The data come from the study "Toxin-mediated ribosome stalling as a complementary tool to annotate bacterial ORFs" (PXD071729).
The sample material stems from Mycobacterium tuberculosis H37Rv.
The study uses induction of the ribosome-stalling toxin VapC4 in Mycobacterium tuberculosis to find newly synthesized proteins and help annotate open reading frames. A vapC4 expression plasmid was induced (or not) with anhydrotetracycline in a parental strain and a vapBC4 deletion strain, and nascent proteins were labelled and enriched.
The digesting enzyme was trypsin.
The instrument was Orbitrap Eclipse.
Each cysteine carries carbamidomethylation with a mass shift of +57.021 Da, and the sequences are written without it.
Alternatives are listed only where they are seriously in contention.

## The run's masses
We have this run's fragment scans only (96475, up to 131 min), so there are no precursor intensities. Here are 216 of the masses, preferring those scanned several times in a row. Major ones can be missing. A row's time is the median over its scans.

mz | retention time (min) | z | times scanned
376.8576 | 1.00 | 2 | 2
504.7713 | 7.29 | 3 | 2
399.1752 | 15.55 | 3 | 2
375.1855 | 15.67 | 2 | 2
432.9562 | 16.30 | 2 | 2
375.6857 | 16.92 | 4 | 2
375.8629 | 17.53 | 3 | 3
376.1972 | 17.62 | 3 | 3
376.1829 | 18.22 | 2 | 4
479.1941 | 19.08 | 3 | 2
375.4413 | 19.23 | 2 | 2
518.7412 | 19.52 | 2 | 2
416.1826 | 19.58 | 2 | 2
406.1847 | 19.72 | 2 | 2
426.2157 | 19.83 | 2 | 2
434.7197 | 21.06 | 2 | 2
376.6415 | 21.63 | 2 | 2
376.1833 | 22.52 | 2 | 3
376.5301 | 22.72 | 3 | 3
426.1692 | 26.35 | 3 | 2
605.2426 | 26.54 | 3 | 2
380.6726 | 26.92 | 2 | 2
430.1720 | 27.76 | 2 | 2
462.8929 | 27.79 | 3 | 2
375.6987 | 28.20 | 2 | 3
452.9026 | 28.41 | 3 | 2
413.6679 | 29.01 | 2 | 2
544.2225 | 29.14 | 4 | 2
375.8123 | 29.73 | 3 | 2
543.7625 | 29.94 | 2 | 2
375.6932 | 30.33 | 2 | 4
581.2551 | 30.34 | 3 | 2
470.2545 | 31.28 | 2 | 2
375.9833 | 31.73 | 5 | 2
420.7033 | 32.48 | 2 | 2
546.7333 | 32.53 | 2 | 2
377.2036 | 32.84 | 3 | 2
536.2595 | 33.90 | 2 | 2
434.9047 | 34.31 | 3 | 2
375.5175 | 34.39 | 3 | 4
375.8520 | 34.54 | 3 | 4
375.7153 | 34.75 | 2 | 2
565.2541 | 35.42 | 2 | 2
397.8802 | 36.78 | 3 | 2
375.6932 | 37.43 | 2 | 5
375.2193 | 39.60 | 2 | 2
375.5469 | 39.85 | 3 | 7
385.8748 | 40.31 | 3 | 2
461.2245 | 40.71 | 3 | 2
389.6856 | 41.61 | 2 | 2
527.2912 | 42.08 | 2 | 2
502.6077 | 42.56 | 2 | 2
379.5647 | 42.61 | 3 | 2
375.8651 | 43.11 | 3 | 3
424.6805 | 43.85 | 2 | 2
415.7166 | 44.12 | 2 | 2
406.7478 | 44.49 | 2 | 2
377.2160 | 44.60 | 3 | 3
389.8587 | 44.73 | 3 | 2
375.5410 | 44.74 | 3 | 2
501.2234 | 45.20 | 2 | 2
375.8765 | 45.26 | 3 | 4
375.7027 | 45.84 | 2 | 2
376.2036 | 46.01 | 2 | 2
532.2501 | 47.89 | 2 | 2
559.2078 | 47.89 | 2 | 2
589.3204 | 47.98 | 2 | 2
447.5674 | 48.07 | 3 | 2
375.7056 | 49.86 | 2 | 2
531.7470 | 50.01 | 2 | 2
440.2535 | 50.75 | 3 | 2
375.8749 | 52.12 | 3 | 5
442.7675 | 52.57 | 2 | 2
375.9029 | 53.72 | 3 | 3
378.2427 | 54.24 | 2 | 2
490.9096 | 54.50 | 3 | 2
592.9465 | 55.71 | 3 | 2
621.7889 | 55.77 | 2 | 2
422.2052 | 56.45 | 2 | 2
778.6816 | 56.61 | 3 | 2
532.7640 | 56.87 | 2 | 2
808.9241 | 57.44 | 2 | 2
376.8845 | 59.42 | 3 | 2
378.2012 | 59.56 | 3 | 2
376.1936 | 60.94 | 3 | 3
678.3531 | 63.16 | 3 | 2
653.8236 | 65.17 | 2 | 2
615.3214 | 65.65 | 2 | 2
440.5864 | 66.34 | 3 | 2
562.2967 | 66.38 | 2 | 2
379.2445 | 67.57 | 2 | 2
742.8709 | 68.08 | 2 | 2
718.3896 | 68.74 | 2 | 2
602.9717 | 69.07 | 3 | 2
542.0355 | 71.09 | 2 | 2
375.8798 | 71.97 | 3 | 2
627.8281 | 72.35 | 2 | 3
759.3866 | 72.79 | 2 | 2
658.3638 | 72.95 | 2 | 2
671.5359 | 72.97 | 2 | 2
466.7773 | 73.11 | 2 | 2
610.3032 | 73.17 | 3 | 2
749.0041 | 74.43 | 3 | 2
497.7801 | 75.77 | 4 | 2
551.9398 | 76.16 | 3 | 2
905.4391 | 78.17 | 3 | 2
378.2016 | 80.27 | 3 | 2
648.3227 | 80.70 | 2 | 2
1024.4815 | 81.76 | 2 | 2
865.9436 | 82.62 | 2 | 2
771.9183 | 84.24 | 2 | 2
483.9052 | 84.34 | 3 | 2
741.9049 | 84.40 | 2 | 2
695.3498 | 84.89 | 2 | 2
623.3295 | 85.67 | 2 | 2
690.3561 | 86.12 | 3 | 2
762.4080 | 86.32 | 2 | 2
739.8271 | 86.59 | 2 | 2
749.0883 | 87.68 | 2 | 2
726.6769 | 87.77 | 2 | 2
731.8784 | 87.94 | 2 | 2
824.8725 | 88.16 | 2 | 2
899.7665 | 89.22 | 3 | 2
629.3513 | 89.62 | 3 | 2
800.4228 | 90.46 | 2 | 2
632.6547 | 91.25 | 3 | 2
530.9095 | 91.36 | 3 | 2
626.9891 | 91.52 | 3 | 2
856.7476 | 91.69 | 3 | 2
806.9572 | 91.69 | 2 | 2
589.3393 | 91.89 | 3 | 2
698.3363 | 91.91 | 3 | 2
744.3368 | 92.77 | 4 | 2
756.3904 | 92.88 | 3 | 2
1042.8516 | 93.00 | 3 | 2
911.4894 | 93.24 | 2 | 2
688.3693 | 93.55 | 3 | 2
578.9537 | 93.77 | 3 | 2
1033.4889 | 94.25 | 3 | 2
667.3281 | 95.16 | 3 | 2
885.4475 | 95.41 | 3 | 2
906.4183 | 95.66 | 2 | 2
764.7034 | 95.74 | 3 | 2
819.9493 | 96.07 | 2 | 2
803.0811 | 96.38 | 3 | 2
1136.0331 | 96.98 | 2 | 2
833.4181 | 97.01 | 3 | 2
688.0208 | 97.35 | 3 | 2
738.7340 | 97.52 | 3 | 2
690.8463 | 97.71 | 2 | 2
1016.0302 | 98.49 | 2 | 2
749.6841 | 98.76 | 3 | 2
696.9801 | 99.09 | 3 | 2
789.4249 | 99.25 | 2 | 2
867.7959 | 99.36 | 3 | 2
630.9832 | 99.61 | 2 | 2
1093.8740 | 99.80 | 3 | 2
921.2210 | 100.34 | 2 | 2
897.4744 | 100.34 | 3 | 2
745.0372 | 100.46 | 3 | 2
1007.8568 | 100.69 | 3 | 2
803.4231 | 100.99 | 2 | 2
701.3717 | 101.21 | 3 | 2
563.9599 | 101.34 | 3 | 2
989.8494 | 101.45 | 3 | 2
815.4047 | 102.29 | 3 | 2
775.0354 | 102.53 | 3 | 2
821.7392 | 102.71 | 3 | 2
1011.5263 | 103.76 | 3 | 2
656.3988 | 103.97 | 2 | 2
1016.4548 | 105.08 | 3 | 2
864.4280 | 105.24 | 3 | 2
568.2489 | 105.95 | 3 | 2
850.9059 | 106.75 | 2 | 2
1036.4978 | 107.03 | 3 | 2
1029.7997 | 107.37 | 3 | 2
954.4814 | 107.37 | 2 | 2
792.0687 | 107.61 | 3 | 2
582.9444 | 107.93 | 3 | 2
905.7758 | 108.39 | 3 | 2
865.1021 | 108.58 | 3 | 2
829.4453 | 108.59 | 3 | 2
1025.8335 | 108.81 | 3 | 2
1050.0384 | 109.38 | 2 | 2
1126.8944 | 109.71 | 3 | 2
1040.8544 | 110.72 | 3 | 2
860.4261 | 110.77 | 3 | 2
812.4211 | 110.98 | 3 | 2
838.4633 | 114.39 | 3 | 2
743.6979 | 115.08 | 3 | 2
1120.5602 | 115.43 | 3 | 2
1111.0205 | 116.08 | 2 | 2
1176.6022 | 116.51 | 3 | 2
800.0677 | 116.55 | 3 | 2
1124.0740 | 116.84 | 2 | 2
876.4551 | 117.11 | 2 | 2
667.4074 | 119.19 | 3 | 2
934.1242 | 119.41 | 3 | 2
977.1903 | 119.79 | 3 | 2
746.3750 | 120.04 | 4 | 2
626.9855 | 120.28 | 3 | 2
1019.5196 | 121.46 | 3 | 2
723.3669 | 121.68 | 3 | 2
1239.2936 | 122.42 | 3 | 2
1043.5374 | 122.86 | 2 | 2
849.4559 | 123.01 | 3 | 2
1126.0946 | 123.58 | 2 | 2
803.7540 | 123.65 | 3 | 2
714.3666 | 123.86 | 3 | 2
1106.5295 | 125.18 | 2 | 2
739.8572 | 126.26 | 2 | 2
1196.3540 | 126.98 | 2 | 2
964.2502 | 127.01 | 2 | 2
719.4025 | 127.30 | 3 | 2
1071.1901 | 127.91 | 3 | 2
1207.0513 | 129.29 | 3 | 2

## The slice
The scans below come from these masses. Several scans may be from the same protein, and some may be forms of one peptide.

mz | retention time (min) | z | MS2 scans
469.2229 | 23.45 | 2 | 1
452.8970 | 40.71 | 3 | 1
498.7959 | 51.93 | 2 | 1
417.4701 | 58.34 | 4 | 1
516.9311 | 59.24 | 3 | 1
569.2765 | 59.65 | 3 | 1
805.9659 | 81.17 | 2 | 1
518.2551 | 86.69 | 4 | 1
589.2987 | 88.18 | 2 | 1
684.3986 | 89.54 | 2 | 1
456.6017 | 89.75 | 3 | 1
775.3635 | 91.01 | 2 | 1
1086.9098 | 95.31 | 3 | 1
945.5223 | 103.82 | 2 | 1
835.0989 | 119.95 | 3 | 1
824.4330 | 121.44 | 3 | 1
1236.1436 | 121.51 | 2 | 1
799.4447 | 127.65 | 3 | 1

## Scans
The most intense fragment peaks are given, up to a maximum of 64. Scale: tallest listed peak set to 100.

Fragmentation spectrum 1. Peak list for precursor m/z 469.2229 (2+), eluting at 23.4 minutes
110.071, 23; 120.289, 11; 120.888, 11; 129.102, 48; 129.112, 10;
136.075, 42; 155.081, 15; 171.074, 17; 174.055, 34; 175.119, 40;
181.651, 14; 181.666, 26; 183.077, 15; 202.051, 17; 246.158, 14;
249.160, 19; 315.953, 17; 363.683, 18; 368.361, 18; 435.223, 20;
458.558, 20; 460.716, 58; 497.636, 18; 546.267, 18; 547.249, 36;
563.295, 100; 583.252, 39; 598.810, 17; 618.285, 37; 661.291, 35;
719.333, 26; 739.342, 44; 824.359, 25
Fragment matches: 460.72 = precursor-NH3(2+), 136.08 = Imm-Y, 175.12 = y1, 661.29 = y6, 824.36 = y7, 249.16 = a2, 546.27 = y5, 246.16 = y2
Candidates, best first:
1) IYDNGEAR (probable, 90%)

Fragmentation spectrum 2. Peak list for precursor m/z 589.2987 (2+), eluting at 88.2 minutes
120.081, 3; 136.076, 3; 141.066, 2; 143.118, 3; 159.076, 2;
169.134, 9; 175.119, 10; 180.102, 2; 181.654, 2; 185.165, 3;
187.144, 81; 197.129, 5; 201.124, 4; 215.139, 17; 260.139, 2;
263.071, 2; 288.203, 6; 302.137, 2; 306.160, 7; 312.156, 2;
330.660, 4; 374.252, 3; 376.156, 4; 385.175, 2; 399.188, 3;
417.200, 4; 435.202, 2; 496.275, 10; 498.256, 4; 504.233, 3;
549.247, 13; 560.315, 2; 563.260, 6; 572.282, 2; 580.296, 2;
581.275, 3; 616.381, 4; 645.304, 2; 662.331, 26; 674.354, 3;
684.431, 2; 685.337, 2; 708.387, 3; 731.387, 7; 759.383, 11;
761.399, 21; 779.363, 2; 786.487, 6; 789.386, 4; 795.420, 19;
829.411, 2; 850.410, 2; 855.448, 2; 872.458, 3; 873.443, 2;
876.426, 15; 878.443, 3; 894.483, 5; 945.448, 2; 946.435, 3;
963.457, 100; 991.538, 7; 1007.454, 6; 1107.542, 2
Fragment matches: 963.46 = y8, 187.14 = a2, 662.33 = y5, 761.40 = y6, 215.14 = b2, 876.43 = y7, 549.25 = y4, 175.12 = y1, 306.16 = y2, 197.13 = b2-H2O, 417.20 = b4, 498.26 = b5-H2O, 201.12 = int. LS, 946.44 = y8-NH3, 399.19 = b4-H2O, 580.30 = precursor-H2O(2+), 945.45 = y8-H2O, 435.20 = y3, 645.30 = y5-NH3, 302.14 = int. SDV
Candidates, best first:
1) TLSDVLNEMR (secure, 99%)

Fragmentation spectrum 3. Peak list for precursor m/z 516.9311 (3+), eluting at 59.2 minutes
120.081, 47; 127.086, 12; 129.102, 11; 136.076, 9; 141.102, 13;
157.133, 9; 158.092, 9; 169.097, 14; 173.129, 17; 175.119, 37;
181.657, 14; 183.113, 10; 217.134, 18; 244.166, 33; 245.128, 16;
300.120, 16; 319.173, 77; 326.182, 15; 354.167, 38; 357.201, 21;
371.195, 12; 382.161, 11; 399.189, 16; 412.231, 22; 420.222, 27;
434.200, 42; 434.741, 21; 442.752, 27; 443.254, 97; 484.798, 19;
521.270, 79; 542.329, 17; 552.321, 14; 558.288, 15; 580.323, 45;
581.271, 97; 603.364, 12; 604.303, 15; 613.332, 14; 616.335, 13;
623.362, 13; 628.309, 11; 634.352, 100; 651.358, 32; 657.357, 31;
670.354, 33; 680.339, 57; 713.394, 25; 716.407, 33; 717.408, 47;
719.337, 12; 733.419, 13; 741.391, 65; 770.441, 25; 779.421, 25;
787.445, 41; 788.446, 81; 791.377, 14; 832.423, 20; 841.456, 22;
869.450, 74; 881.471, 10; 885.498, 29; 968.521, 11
Fragment matches: 581.27 = y5, 319.17 = y3, 869.45 = b8, 741.39 = b7, 680.34 = y6, 120.08 = Imm-F, 434.20 = y4, 175.12 = y1, 670.35 = b6, 713.39 = a7, 841.46 = a8, 245.13 = y2-NH3, 791.38 = y7-NH3, 613.33 = b5, 371.20 = b7(2+), 968.52 = b9, 158.09 = y1-NH3
Candidates, best first:
1) LLRDDGAQVFDGSR (secure, 99%)
Likely co-fragmented peptide: RPGTPAAQLDGQLPK/3 at m/z 516.95, with 244.17 = y2, 412.23 = b4, 542.33 = y5, 580.32 = b6, 651.36 = b7, 657.36 = y6, 770.44 = y7, 779.42 = b8

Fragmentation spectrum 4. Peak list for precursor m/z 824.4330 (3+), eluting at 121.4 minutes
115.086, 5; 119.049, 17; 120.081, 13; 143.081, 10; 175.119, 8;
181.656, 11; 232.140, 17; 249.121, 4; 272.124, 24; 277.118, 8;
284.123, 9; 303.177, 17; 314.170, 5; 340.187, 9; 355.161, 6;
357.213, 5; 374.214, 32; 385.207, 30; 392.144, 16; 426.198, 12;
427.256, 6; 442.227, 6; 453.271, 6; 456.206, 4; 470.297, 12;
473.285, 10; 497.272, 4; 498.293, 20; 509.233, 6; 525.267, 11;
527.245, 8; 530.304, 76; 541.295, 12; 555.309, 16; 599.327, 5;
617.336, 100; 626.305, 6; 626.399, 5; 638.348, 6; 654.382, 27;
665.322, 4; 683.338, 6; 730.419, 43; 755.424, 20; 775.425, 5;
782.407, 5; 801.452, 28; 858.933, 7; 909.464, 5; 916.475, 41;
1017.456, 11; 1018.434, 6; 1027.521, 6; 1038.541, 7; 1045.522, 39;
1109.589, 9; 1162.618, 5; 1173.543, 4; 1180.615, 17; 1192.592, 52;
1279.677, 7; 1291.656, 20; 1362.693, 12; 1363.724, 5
Fragment matches: 617.34 = y7, 530.30 = y6, 1192.59 = y12, 730.42 = y8, 916.48 = y10, 1045.52 = y11, 374.21 = y4, 385.21 = b4, 801.45 = y9, 654.38 = b7, 272.12 = b3, 498.29 = b5, 1291.66 = y13, 755.42 = b8, 232.14 = y2, 303.18 = y3, 1180.62 = b13, 392.14 = int. FED, 555.31 = b6, 120.08 = Imm-F, 426.20 = int. PDAAA, 470.30 = a5, 1362.69 = y14, 525.27 = int. PDAAAV, 143.08 = b2, 473.29 = y5, 284.12 = int. PDA, 1109.59 = b12, 277.12 = int. FE, 175.12 = y1, 1279.68 = b14, 1038.54 = b11, 858.93 = y18(2+), 1027.52 = y11-H2O, 427.26 = int. AELL, 355.16 = int. PDAA, 357.21 = a4, 909.46 = y19(2+), 599.33 = y7-H2O, 314.17 = int. AEL, 115.09 = a2, 1162.62 = b13-H2O, 249.12 = int. FE-CO
Candidates, best first:
1) AAELLGVTPDAAAVFEDALSGVAAGR (secure, 99%)

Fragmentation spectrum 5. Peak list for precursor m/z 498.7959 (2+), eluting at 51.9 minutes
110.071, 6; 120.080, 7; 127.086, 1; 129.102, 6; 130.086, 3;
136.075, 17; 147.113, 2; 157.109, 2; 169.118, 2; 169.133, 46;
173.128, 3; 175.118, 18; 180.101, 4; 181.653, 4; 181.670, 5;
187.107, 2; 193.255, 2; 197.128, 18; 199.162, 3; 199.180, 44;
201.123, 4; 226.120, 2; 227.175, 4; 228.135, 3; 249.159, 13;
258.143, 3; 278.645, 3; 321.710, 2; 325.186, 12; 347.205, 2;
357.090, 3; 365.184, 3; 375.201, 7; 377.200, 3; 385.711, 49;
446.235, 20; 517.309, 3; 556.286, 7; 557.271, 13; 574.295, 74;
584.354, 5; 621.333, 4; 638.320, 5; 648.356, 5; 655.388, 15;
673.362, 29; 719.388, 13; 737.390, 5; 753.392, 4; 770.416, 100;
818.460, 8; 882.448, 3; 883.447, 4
Fragment matches: 770.42 = y7, 574.30 = y5, 385.71 = y7(2+), 169.13 = int. PV-CO, 199.18 = a2, 673.36 = y6, 446.24 = y4, 175.12 = y1, 197.13 = int. PV, 557.27 = y5-NH3, 325.19 = int. PVQ, 556.29 = y5-H2O, 375.20 = y3, 227.18 = b2, 753.39 = y7-NH3, 278.65 = y5-H2O(2+), 228.14 = int. VQ, 377.20 = y7-NH3(2+), 157.11 = y1-H2O
Candidates, best first:
1) LIPVQAAER (secure, 99%)

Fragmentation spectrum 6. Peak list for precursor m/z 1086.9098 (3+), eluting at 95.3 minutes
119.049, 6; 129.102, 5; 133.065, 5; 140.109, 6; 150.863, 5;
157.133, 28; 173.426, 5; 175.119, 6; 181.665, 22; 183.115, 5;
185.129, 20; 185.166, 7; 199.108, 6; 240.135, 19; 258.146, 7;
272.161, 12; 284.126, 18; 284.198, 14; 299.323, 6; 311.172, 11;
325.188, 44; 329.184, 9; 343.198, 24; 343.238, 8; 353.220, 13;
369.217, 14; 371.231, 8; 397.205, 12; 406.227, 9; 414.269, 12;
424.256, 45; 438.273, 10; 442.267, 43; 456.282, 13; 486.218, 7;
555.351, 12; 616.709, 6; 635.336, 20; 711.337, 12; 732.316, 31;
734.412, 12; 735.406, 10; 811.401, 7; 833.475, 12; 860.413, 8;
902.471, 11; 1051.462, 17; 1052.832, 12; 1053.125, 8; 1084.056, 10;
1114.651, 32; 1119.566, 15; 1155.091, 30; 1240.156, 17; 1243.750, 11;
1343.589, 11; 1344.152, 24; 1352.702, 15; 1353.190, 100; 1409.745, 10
Fragment matches: 424.26 = b5-H2O, 442.27 = b5, 1114.65 = y11, 157.13 = a2, 635.34 = y6, 185.13 = b2, 240.14 = int. VSA-H2O, 284.13 = int. PEG, 1352.70 = y27(2+), 284.20 = b3, 369.22 = int. SALP, 353.22 = b4-H2O, 734.41 = y7, 272.16 = int. SAL, 833.48 = y8, 414.27 = a5, 555.35 = b6, 311.17 = int. VTQ-H2O, 735.41 = y14-NH3(2+), 329.18 = int. VTQ, 406.23 = y4, 371.23 = b4, 343.24 = a4, 258.15 = int. VSA, 129.10 = y1-H2O
Candidates, best first:
1) AIVSALPEGIAAGDYTTAAEDKPALVVTQSTAK (probable, 90%)

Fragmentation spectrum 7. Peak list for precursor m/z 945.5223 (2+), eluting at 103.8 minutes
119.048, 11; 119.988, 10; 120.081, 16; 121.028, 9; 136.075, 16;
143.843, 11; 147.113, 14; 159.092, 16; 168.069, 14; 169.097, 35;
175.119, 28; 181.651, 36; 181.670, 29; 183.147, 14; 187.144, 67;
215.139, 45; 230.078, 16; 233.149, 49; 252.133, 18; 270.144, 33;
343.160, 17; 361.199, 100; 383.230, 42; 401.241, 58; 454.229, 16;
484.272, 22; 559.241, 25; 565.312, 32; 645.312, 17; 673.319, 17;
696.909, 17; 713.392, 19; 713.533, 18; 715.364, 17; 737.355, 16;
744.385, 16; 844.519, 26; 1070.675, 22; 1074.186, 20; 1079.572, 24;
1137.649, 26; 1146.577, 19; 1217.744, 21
Fragment matches: no assignments
Candidates, best first: not identified

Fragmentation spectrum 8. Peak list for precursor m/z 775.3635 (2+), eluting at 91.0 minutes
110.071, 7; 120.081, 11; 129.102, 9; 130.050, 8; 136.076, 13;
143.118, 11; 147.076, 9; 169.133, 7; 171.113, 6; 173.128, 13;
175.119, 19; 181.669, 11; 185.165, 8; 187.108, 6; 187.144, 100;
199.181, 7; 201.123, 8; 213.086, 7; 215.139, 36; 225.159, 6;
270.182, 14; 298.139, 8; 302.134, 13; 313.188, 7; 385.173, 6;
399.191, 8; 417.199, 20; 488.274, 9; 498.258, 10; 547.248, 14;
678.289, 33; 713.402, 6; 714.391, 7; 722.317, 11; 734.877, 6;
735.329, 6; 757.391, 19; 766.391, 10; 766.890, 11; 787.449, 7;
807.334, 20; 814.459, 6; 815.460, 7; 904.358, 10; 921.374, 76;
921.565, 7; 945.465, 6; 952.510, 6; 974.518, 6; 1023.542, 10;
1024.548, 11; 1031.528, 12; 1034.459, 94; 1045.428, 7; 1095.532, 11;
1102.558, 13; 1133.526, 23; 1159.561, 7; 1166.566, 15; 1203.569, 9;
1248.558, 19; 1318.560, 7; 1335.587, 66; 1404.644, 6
Compared with scan 2, this peptide measures about 372.13 Da heavier. Shared peaks include that scan's b2 and b4. Shifted by that mass: that scan's y1 to 547.25 (y4 here), y2 to 678.29 (y5 here), y3 to 807.33 (y6 here), y4 to 921.37 (y7 here), y5 to 1034.46 (y8 here).
Fragment matches: 187.14 = a2, 1034.46 = y8, 921.37 = y7, 1335.59 = y11, 215.14 = b2, 678.29 = y5, 1133.53 = y9, 807.33 = y6, 417.20 = b4, 1248.56 = y10, 547.25 = y4, 173.13 = int. LS-CO, 302.13 = int. SDV, 498.26 = b5-H2O, 147.08 = y1, 201.12 = int. LS, 399.19 = b4-H2O, 130.05 = y1-NH3, 1318.56 = y11-NH3
Candidates, best first:
1) TLSDVLNEMRDEQ (secure, 99%)

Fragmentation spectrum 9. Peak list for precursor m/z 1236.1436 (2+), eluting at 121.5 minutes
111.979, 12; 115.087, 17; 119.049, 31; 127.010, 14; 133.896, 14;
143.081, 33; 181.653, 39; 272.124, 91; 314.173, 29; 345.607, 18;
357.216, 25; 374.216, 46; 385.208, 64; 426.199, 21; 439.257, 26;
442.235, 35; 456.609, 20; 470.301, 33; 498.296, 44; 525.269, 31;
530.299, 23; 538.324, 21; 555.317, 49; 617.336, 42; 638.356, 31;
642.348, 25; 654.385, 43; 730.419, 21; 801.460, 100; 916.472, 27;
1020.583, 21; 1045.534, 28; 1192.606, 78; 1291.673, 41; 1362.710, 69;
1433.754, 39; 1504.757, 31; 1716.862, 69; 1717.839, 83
The same neutral mass as scan 4, at another charge and at about the same time. The peaks in common include that scan's y7, y8, y9, y10, y11, y12, y13 and y14.
Fragment matches: 801.46 = y9, 272.12 = b3, 1192.61 = y12, 1362.71 = y14, 1716.86 = y18, 385.21 = b4, 555.32 = b6, 374.22 = y4, 498.30 = b5, 654.39 = b7, 617.34 = y7, 1291.67 = y13, 1433.75 = y15, 143.08 = b2, 470.30 = a5, 1504.76 = y16, 525.27 = int. PDAAAV, 314.17 = int. AEL, 1045.53 = y11, 916.47 = y10, 357.22 = a4, 530.30 = y6, 730.42 = y8, 426.20 = int. PDAAA, 115.09 = a2
Candidates, best first:
1) AAELLGVTPDAAAVFEDALSGVAAGR (secure, 99%)

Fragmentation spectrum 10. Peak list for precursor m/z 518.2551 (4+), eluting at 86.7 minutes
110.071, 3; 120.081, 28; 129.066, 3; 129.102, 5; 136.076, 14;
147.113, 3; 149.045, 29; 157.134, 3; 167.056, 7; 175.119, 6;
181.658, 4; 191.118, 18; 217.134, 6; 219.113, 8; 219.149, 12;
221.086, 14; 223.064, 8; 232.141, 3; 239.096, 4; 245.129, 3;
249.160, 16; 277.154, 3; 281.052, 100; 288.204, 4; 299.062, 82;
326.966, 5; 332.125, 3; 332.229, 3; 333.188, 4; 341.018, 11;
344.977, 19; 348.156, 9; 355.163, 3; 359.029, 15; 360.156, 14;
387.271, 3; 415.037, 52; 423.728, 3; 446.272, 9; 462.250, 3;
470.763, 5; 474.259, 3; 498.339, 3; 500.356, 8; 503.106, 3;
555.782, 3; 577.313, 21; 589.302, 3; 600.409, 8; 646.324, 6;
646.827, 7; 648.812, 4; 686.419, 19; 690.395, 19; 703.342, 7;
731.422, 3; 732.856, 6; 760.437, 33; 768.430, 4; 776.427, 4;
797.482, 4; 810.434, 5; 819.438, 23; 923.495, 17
Fragment matches: 120.08 = Imm-F, 136.08 = Imm-Y, 219.15 = a2, 703.34 = b6, 732.86 = y13(2+), 129.10 = y1-H2O, 810.43 = y7, 648.81 = y11(2+), 474.26 = y8(2+), 147.11 = y1, 332.23 = y3, 110.07 = Imm-H, 555.78 = y9(2+)
Candidates, best first:
1) FVPFDPAADYHTYVDGKK (probable, 90%)

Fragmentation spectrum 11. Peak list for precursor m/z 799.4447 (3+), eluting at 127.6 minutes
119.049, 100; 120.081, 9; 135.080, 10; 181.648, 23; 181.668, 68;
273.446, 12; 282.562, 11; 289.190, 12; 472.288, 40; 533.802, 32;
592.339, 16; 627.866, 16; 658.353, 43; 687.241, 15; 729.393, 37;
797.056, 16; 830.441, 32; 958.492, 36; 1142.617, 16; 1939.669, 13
Fragment matches: 658.35 = y6, 472.29 = y4, 729.39 = y7, 958.49 = y9, 830.44 = y8, 1142.62 = y11
Candidates, best first:
1) VAGSSAGAIVASLVAALQTAGEPVTR (uncertain, 60%)

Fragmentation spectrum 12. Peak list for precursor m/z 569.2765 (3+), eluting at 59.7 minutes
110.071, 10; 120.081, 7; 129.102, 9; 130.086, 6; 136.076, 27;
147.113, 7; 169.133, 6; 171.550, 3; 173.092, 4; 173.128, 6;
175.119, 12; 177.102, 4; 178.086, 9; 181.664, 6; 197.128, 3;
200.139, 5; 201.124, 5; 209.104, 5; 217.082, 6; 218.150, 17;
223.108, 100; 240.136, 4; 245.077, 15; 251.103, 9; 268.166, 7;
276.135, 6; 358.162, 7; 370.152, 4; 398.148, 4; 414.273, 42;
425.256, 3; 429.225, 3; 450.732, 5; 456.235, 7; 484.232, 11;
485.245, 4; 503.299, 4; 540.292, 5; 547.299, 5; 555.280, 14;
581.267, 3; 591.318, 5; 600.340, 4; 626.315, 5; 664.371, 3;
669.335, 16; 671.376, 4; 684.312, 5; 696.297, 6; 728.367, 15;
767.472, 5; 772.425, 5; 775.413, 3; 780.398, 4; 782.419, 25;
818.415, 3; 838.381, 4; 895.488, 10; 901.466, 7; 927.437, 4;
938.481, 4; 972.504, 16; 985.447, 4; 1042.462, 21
Fragment matches: 223.11 = a2, 414.27 = y4, 136.08 = Imm-Y, 218.15 = y2, 972.50 = y10, 728.37 = y15(2+), 555.28 = y11(2+), 110.07 = Imm-H, 129.10 = y1-H2O, 251.10 = b2, 901.47 = y9, 120.08 = Imm-F, 268.17 = int. PVA, 147.11 = y1, 276.14 = int. GFA, 169.13 = int. PV-CO, 130.09 = y1-NH3, 200.14 = y2-H2O, 626.32 = y13(2+), 772.43 = y8, 209.10 = int. AH, 201.12 = y2-NH3, 600.34 = y6, 173.09 = int. TA, 671.38 = y7, 197.13 = int. PV
Candidates, best first:
1) SYGFAAHAETAADPVAK (secure, 99%)

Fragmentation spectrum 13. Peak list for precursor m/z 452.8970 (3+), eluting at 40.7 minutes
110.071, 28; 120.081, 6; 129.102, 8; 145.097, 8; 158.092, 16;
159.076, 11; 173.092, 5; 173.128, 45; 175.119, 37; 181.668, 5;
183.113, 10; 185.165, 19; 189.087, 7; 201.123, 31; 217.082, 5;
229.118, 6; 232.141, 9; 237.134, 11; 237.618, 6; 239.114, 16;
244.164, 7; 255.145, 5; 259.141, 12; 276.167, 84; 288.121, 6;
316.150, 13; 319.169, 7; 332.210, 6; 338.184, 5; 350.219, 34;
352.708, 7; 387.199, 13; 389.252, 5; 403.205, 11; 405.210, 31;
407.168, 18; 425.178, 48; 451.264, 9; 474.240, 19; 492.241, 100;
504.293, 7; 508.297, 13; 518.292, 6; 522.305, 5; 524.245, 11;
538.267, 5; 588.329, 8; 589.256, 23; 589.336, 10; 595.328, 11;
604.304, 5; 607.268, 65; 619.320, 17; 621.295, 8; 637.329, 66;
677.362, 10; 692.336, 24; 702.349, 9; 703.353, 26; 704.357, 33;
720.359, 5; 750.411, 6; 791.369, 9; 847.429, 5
Fragment matches: 492.24 = y4, 276.17 = y2, 637.33 = b6, 607.27 = y5, 425.18 = int. HTAD, 175.12 = y1, 350.22 = b3, 405.21 = y3, 201.12 = int. DL-CO, 110.07 = Imm-H, 589.26 = y5-H2O, 185.17 = a2, 619.32 = b6-H2O, 239.11 = int. HT, 158.09 = y1-NH3, 387.20 = y3-H2O, 316.15 = int. LDS, 259.14 = y2-NH3, 237.13 = int. VH, 451.26 = b4, 702.35 = y6-H2O, 145.10 = int. TA-CO, 504.29 = b5-H2O, 319.17 = b6(2+), 189.09 = int. SE-CO, 332.21 = b3-H2O, 750.41 = b7, 288.12 = int. TAD, 229.12 = int. DL, 237.62 = y4-H2O(2+), 338.18 = int. VHT, 847.43 = b8-H2O, 173.09 = int. TA, 217.08 = int. SE, 720.36 = y6, 522.31 = b5
Candidates, best first:
1) LVHTADLDSETR (secure, 99%)

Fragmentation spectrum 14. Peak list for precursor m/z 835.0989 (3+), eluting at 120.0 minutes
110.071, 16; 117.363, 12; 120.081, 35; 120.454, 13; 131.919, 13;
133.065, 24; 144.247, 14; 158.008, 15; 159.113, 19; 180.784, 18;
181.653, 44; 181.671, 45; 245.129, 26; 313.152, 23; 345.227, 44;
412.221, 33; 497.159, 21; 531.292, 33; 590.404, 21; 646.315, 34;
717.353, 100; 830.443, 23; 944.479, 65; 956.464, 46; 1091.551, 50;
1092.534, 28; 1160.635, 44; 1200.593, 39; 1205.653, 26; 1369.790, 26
Fragment matches: 717.35 = y7, 944.48 = y9, 1091.55 = y10, 956.46 = b11, 345.23 = y3, 1200.59 = b13, 120.08 = Imm-F, 646.32 = y6, 531.29 = y5, 245.13 = int. PF, 830.44 = y8, 159.11 = a2
Candidates, best first:
1) SVGAEVVDGAAPFVLFNIADADGLR (probable, 90%)

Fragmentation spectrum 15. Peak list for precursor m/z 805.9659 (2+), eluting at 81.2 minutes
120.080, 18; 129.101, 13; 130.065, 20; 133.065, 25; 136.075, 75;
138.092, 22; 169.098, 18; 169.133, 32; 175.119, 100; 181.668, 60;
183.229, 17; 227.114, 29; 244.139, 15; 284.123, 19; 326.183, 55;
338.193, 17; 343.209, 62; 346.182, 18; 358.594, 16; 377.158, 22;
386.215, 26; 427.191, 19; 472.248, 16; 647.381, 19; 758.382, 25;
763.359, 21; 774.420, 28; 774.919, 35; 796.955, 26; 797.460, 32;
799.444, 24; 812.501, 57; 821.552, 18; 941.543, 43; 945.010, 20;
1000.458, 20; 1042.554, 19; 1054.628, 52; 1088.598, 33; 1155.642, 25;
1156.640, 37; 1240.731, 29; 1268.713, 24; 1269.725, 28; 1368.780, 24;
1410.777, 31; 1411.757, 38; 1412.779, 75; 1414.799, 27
Fragment matches: 175.12 = y1, 343.21 = y3, 812.50 = y8, 326.18 = y3-NH3, 1054.63 = y10, 941.54 = y9, 797.46 = precursor-NH3(2+), 227.11 = b2-NH3, 1240.73 = a12, 1269.73 = b12 13C, 796.96 = precursor-H2O(2+), 1155.64 = b11, 1268.71 = b12, 799.44 = b7, 427.19 = b4-NH3, 1042.55 = b10, 472.25 = b9(2+), 244.14 = b2
Candidates, best first:
1) SREALIESGVLIPAR (secure, 99%)

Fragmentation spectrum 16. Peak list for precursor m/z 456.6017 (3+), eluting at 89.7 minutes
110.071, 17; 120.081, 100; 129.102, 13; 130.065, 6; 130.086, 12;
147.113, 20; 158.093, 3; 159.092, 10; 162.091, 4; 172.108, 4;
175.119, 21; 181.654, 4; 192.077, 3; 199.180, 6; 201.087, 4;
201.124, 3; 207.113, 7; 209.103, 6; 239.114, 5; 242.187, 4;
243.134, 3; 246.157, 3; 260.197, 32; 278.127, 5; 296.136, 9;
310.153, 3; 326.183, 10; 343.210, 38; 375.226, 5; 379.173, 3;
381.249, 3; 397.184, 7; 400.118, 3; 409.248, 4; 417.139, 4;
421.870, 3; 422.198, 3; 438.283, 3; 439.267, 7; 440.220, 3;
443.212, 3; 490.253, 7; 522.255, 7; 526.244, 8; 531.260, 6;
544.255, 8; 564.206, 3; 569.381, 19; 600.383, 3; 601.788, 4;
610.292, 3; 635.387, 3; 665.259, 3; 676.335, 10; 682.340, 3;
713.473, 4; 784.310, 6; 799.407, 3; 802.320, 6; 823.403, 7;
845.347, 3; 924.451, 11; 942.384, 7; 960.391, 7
Compared with scan 15, the neutral mass is about 243.13 Da lighter. Recurring here: that scan's y1 and y3. Moved by the same mass: that scan's y8 to 569.38 (y5 here).
Fragment matches: 343.21 = y3, 175.12 = y1, 569.38 = y5, 326.18 = y3-NH3, 439.27 = y4-NH3, 201.09 = b2, 172.11 = y3(2+), 409.25 = b4-H2O, 158.09 = y1-NH3, 682.34 = b7-H2O, 438.28 = y4-H2O, 246.16 = y2
Candidates, best first:
1) EALIESGVLIPAR (probable, 90%)
Likely co-fragmented peptide: FSAHTFWDDIK/3 at m/z 456.22, with 147.11 = y1, 260.20 = y2, 375.23 = y3, 490.25 = y4, 544.26 = b5, 676.34 = y5, 823.40 = y6, 924.45 = y7

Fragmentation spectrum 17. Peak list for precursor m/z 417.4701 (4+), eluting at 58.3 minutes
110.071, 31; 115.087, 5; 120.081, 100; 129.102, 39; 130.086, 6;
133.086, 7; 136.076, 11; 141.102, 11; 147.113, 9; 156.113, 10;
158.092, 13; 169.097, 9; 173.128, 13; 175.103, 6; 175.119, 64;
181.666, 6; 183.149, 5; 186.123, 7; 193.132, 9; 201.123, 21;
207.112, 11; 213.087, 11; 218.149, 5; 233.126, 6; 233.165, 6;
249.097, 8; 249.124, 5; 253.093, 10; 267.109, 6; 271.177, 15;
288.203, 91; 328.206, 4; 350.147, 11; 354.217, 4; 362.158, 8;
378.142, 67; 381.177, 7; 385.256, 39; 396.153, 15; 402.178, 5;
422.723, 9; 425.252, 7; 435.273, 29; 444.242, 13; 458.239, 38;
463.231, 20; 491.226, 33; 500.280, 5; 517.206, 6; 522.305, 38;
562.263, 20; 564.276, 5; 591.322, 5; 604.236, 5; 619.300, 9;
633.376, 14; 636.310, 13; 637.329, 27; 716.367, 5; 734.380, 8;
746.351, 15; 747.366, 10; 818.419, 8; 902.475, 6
Fragment matches: 120.08 = Imm-F, 288.20 = y2, 378.14 = b3-H2O, 175.12 = y1, 522.31 = y4, 458.24 = b9-H2O(2+), 491.23 = b4-H2O, 110.07 = Imm-H, 435.27 = y3, 637.33 = y5, 562.26 = b5-H2O, 396.15 = b3, 271.18 = y2-NH3, 158.09 = y1-NH3, 213.09 = int. PD, 141.10 = int. PA-CO, 169.10 = int. PA, 422.72 = b8-H2O(2+), 734.38 = y6, 249.10 = int. EH-H2O, 381.18 = int. PAPD, 186.12 = int. GK, 902.48 = y8, 267.11 = int. EH, 564.28 = b11-H2O(2+), 716.37 = y6-H2O, 354.22 = int. AGKP
Candidates, best first:
1) EEHIAGKPAPDSFLR (secure, 99%)
Likely co-fragmented peptide: TYHDSFDPIR/3 at m/z 417.53, with 385.26 = y3, 402.18 = b3, 500.28 = y4, 517.21 = b4, 604.24 = b5

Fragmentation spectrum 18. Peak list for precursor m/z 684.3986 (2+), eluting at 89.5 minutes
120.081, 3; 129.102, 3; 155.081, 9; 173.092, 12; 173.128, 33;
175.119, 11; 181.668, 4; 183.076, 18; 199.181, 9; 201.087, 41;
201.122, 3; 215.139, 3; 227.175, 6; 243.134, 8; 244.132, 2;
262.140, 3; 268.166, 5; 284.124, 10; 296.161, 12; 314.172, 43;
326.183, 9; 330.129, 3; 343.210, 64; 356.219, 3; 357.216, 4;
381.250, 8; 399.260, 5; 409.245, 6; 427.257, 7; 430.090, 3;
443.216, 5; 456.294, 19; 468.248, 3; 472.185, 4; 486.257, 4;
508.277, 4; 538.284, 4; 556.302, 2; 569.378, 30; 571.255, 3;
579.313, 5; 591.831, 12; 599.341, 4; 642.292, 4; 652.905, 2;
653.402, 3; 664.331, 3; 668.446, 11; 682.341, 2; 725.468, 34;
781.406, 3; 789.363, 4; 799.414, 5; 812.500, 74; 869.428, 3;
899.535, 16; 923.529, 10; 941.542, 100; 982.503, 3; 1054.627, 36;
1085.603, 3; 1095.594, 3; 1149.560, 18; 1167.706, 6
The same neutral mass as scan 16, at another charge and at about the same time. The peaks in common include scan 16's b2, y1, y3 and y5.
Fragment matches: 941.54 = y9, 812.50 = y8, 343.21 = y3, 314.17 = b3, 201.09 = b2, 1054.63 = y10, 725.47 = y7, 569.38 = y5, 456.29 = y4, 183.08 = b2-H2O, 173.09 = a2, 296.16 = b3-H2O, 175.12 = y1, 668.45 = y6, 923.53 = y9-H2O, 199.18 = int. LI-CO, 326.18 = y3-NH3, 243.13 = int. IE, 427.26 = b4, 409.25 = b4-H2O, 1167.71 = y11, 227.18 = int. LI, 399.26 = a4, 799.41 = b8, 538.28 = b5-H2O, 357.22 = int. SGVL, 215.14 = int. IE-CO, 781.41 = b8-H2O, 356.22 = int. LIE, 682.34 = b7-H2O, 244.13 = int. SGV, 556.30 = b5
Candidates, best first:
1) EALIESGVLIPAR (secure, 99%)

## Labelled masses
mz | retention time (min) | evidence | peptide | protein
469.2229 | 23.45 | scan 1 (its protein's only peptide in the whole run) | IYDNGEAR | Probable conserved transmembrane protein alanine and leucine rich (P72045) (rests on one peptide)
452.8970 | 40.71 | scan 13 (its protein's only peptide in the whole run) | LVHTADLDSETR | aac (rests on one peptide)
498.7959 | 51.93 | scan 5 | LIPVQAAER | vapB47
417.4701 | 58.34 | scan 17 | EEHIAGKPAPDSFLR | Rv3400
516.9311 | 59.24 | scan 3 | LLRDDGAQVFDGSR | Rv3400
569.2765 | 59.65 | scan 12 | SYGFAAHAETAADPVAK | lpqZ
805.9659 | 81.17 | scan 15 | SREALIESGVLIPAR | vapB47
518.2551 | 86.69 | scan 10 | FVPFDPAADYHTYVDGKK | Rv3400
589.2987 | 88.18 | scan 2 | TLSDVLNEMR | vapB47
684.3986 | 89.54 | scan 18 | EALIESGVLIPAR | vapB47
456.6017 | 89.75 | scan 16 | EALIESGVLIPAR | vapB47
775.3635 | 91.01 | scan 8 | TLSDVLNEMRDEQ | vapB47
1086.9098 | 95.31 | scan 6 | AIVSALPEGIAAGDYTTAAEDKPALVVTQSTAK | lpqZ
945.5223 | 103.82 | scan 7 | not assigned | -
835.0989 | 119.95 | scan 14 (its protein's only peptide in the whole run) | SVGAEVVDGAAPFVLFNIADADGLR | Rv2231c (rests on one peptide)
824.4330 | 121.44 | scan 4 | AAELLGVTPDAAAVFEDALSGVAAGR | Rv3400
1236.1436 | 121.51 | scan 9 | AAELLGVTPDAAAVFEDALSGVAAGR | Rv3400
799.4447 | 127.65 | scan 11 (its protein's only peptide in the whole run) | VAGSSAGAIVASLVAALQTAGEPVTR (uncertain) | Conserved transmembrane protein (L0TB61), if the peptide is right (rests on one peptide)

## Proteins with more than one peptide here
- Scans 2, 5, 8, 15, 16 and 18: 5 peptides of Antitoxin VapB47 (vapB47, P9WF23). These scans cover residues 45-68 and 87-99 of its 99 residues.
- Scans 3, 4, 9, 10 and 17: 4 peptides of Beta-phosphoglucomutase (Rv3400, P9WKZ7). These scans cover residues 64-81, 125-138 and 184-224 of its 262 residues.
- Scans 6 and 12: 2 peptides of Probable lipoprotein LpqZ (lpqZ, O50459). These scans cover residues 57-73 and 108-140 of its 286 residues.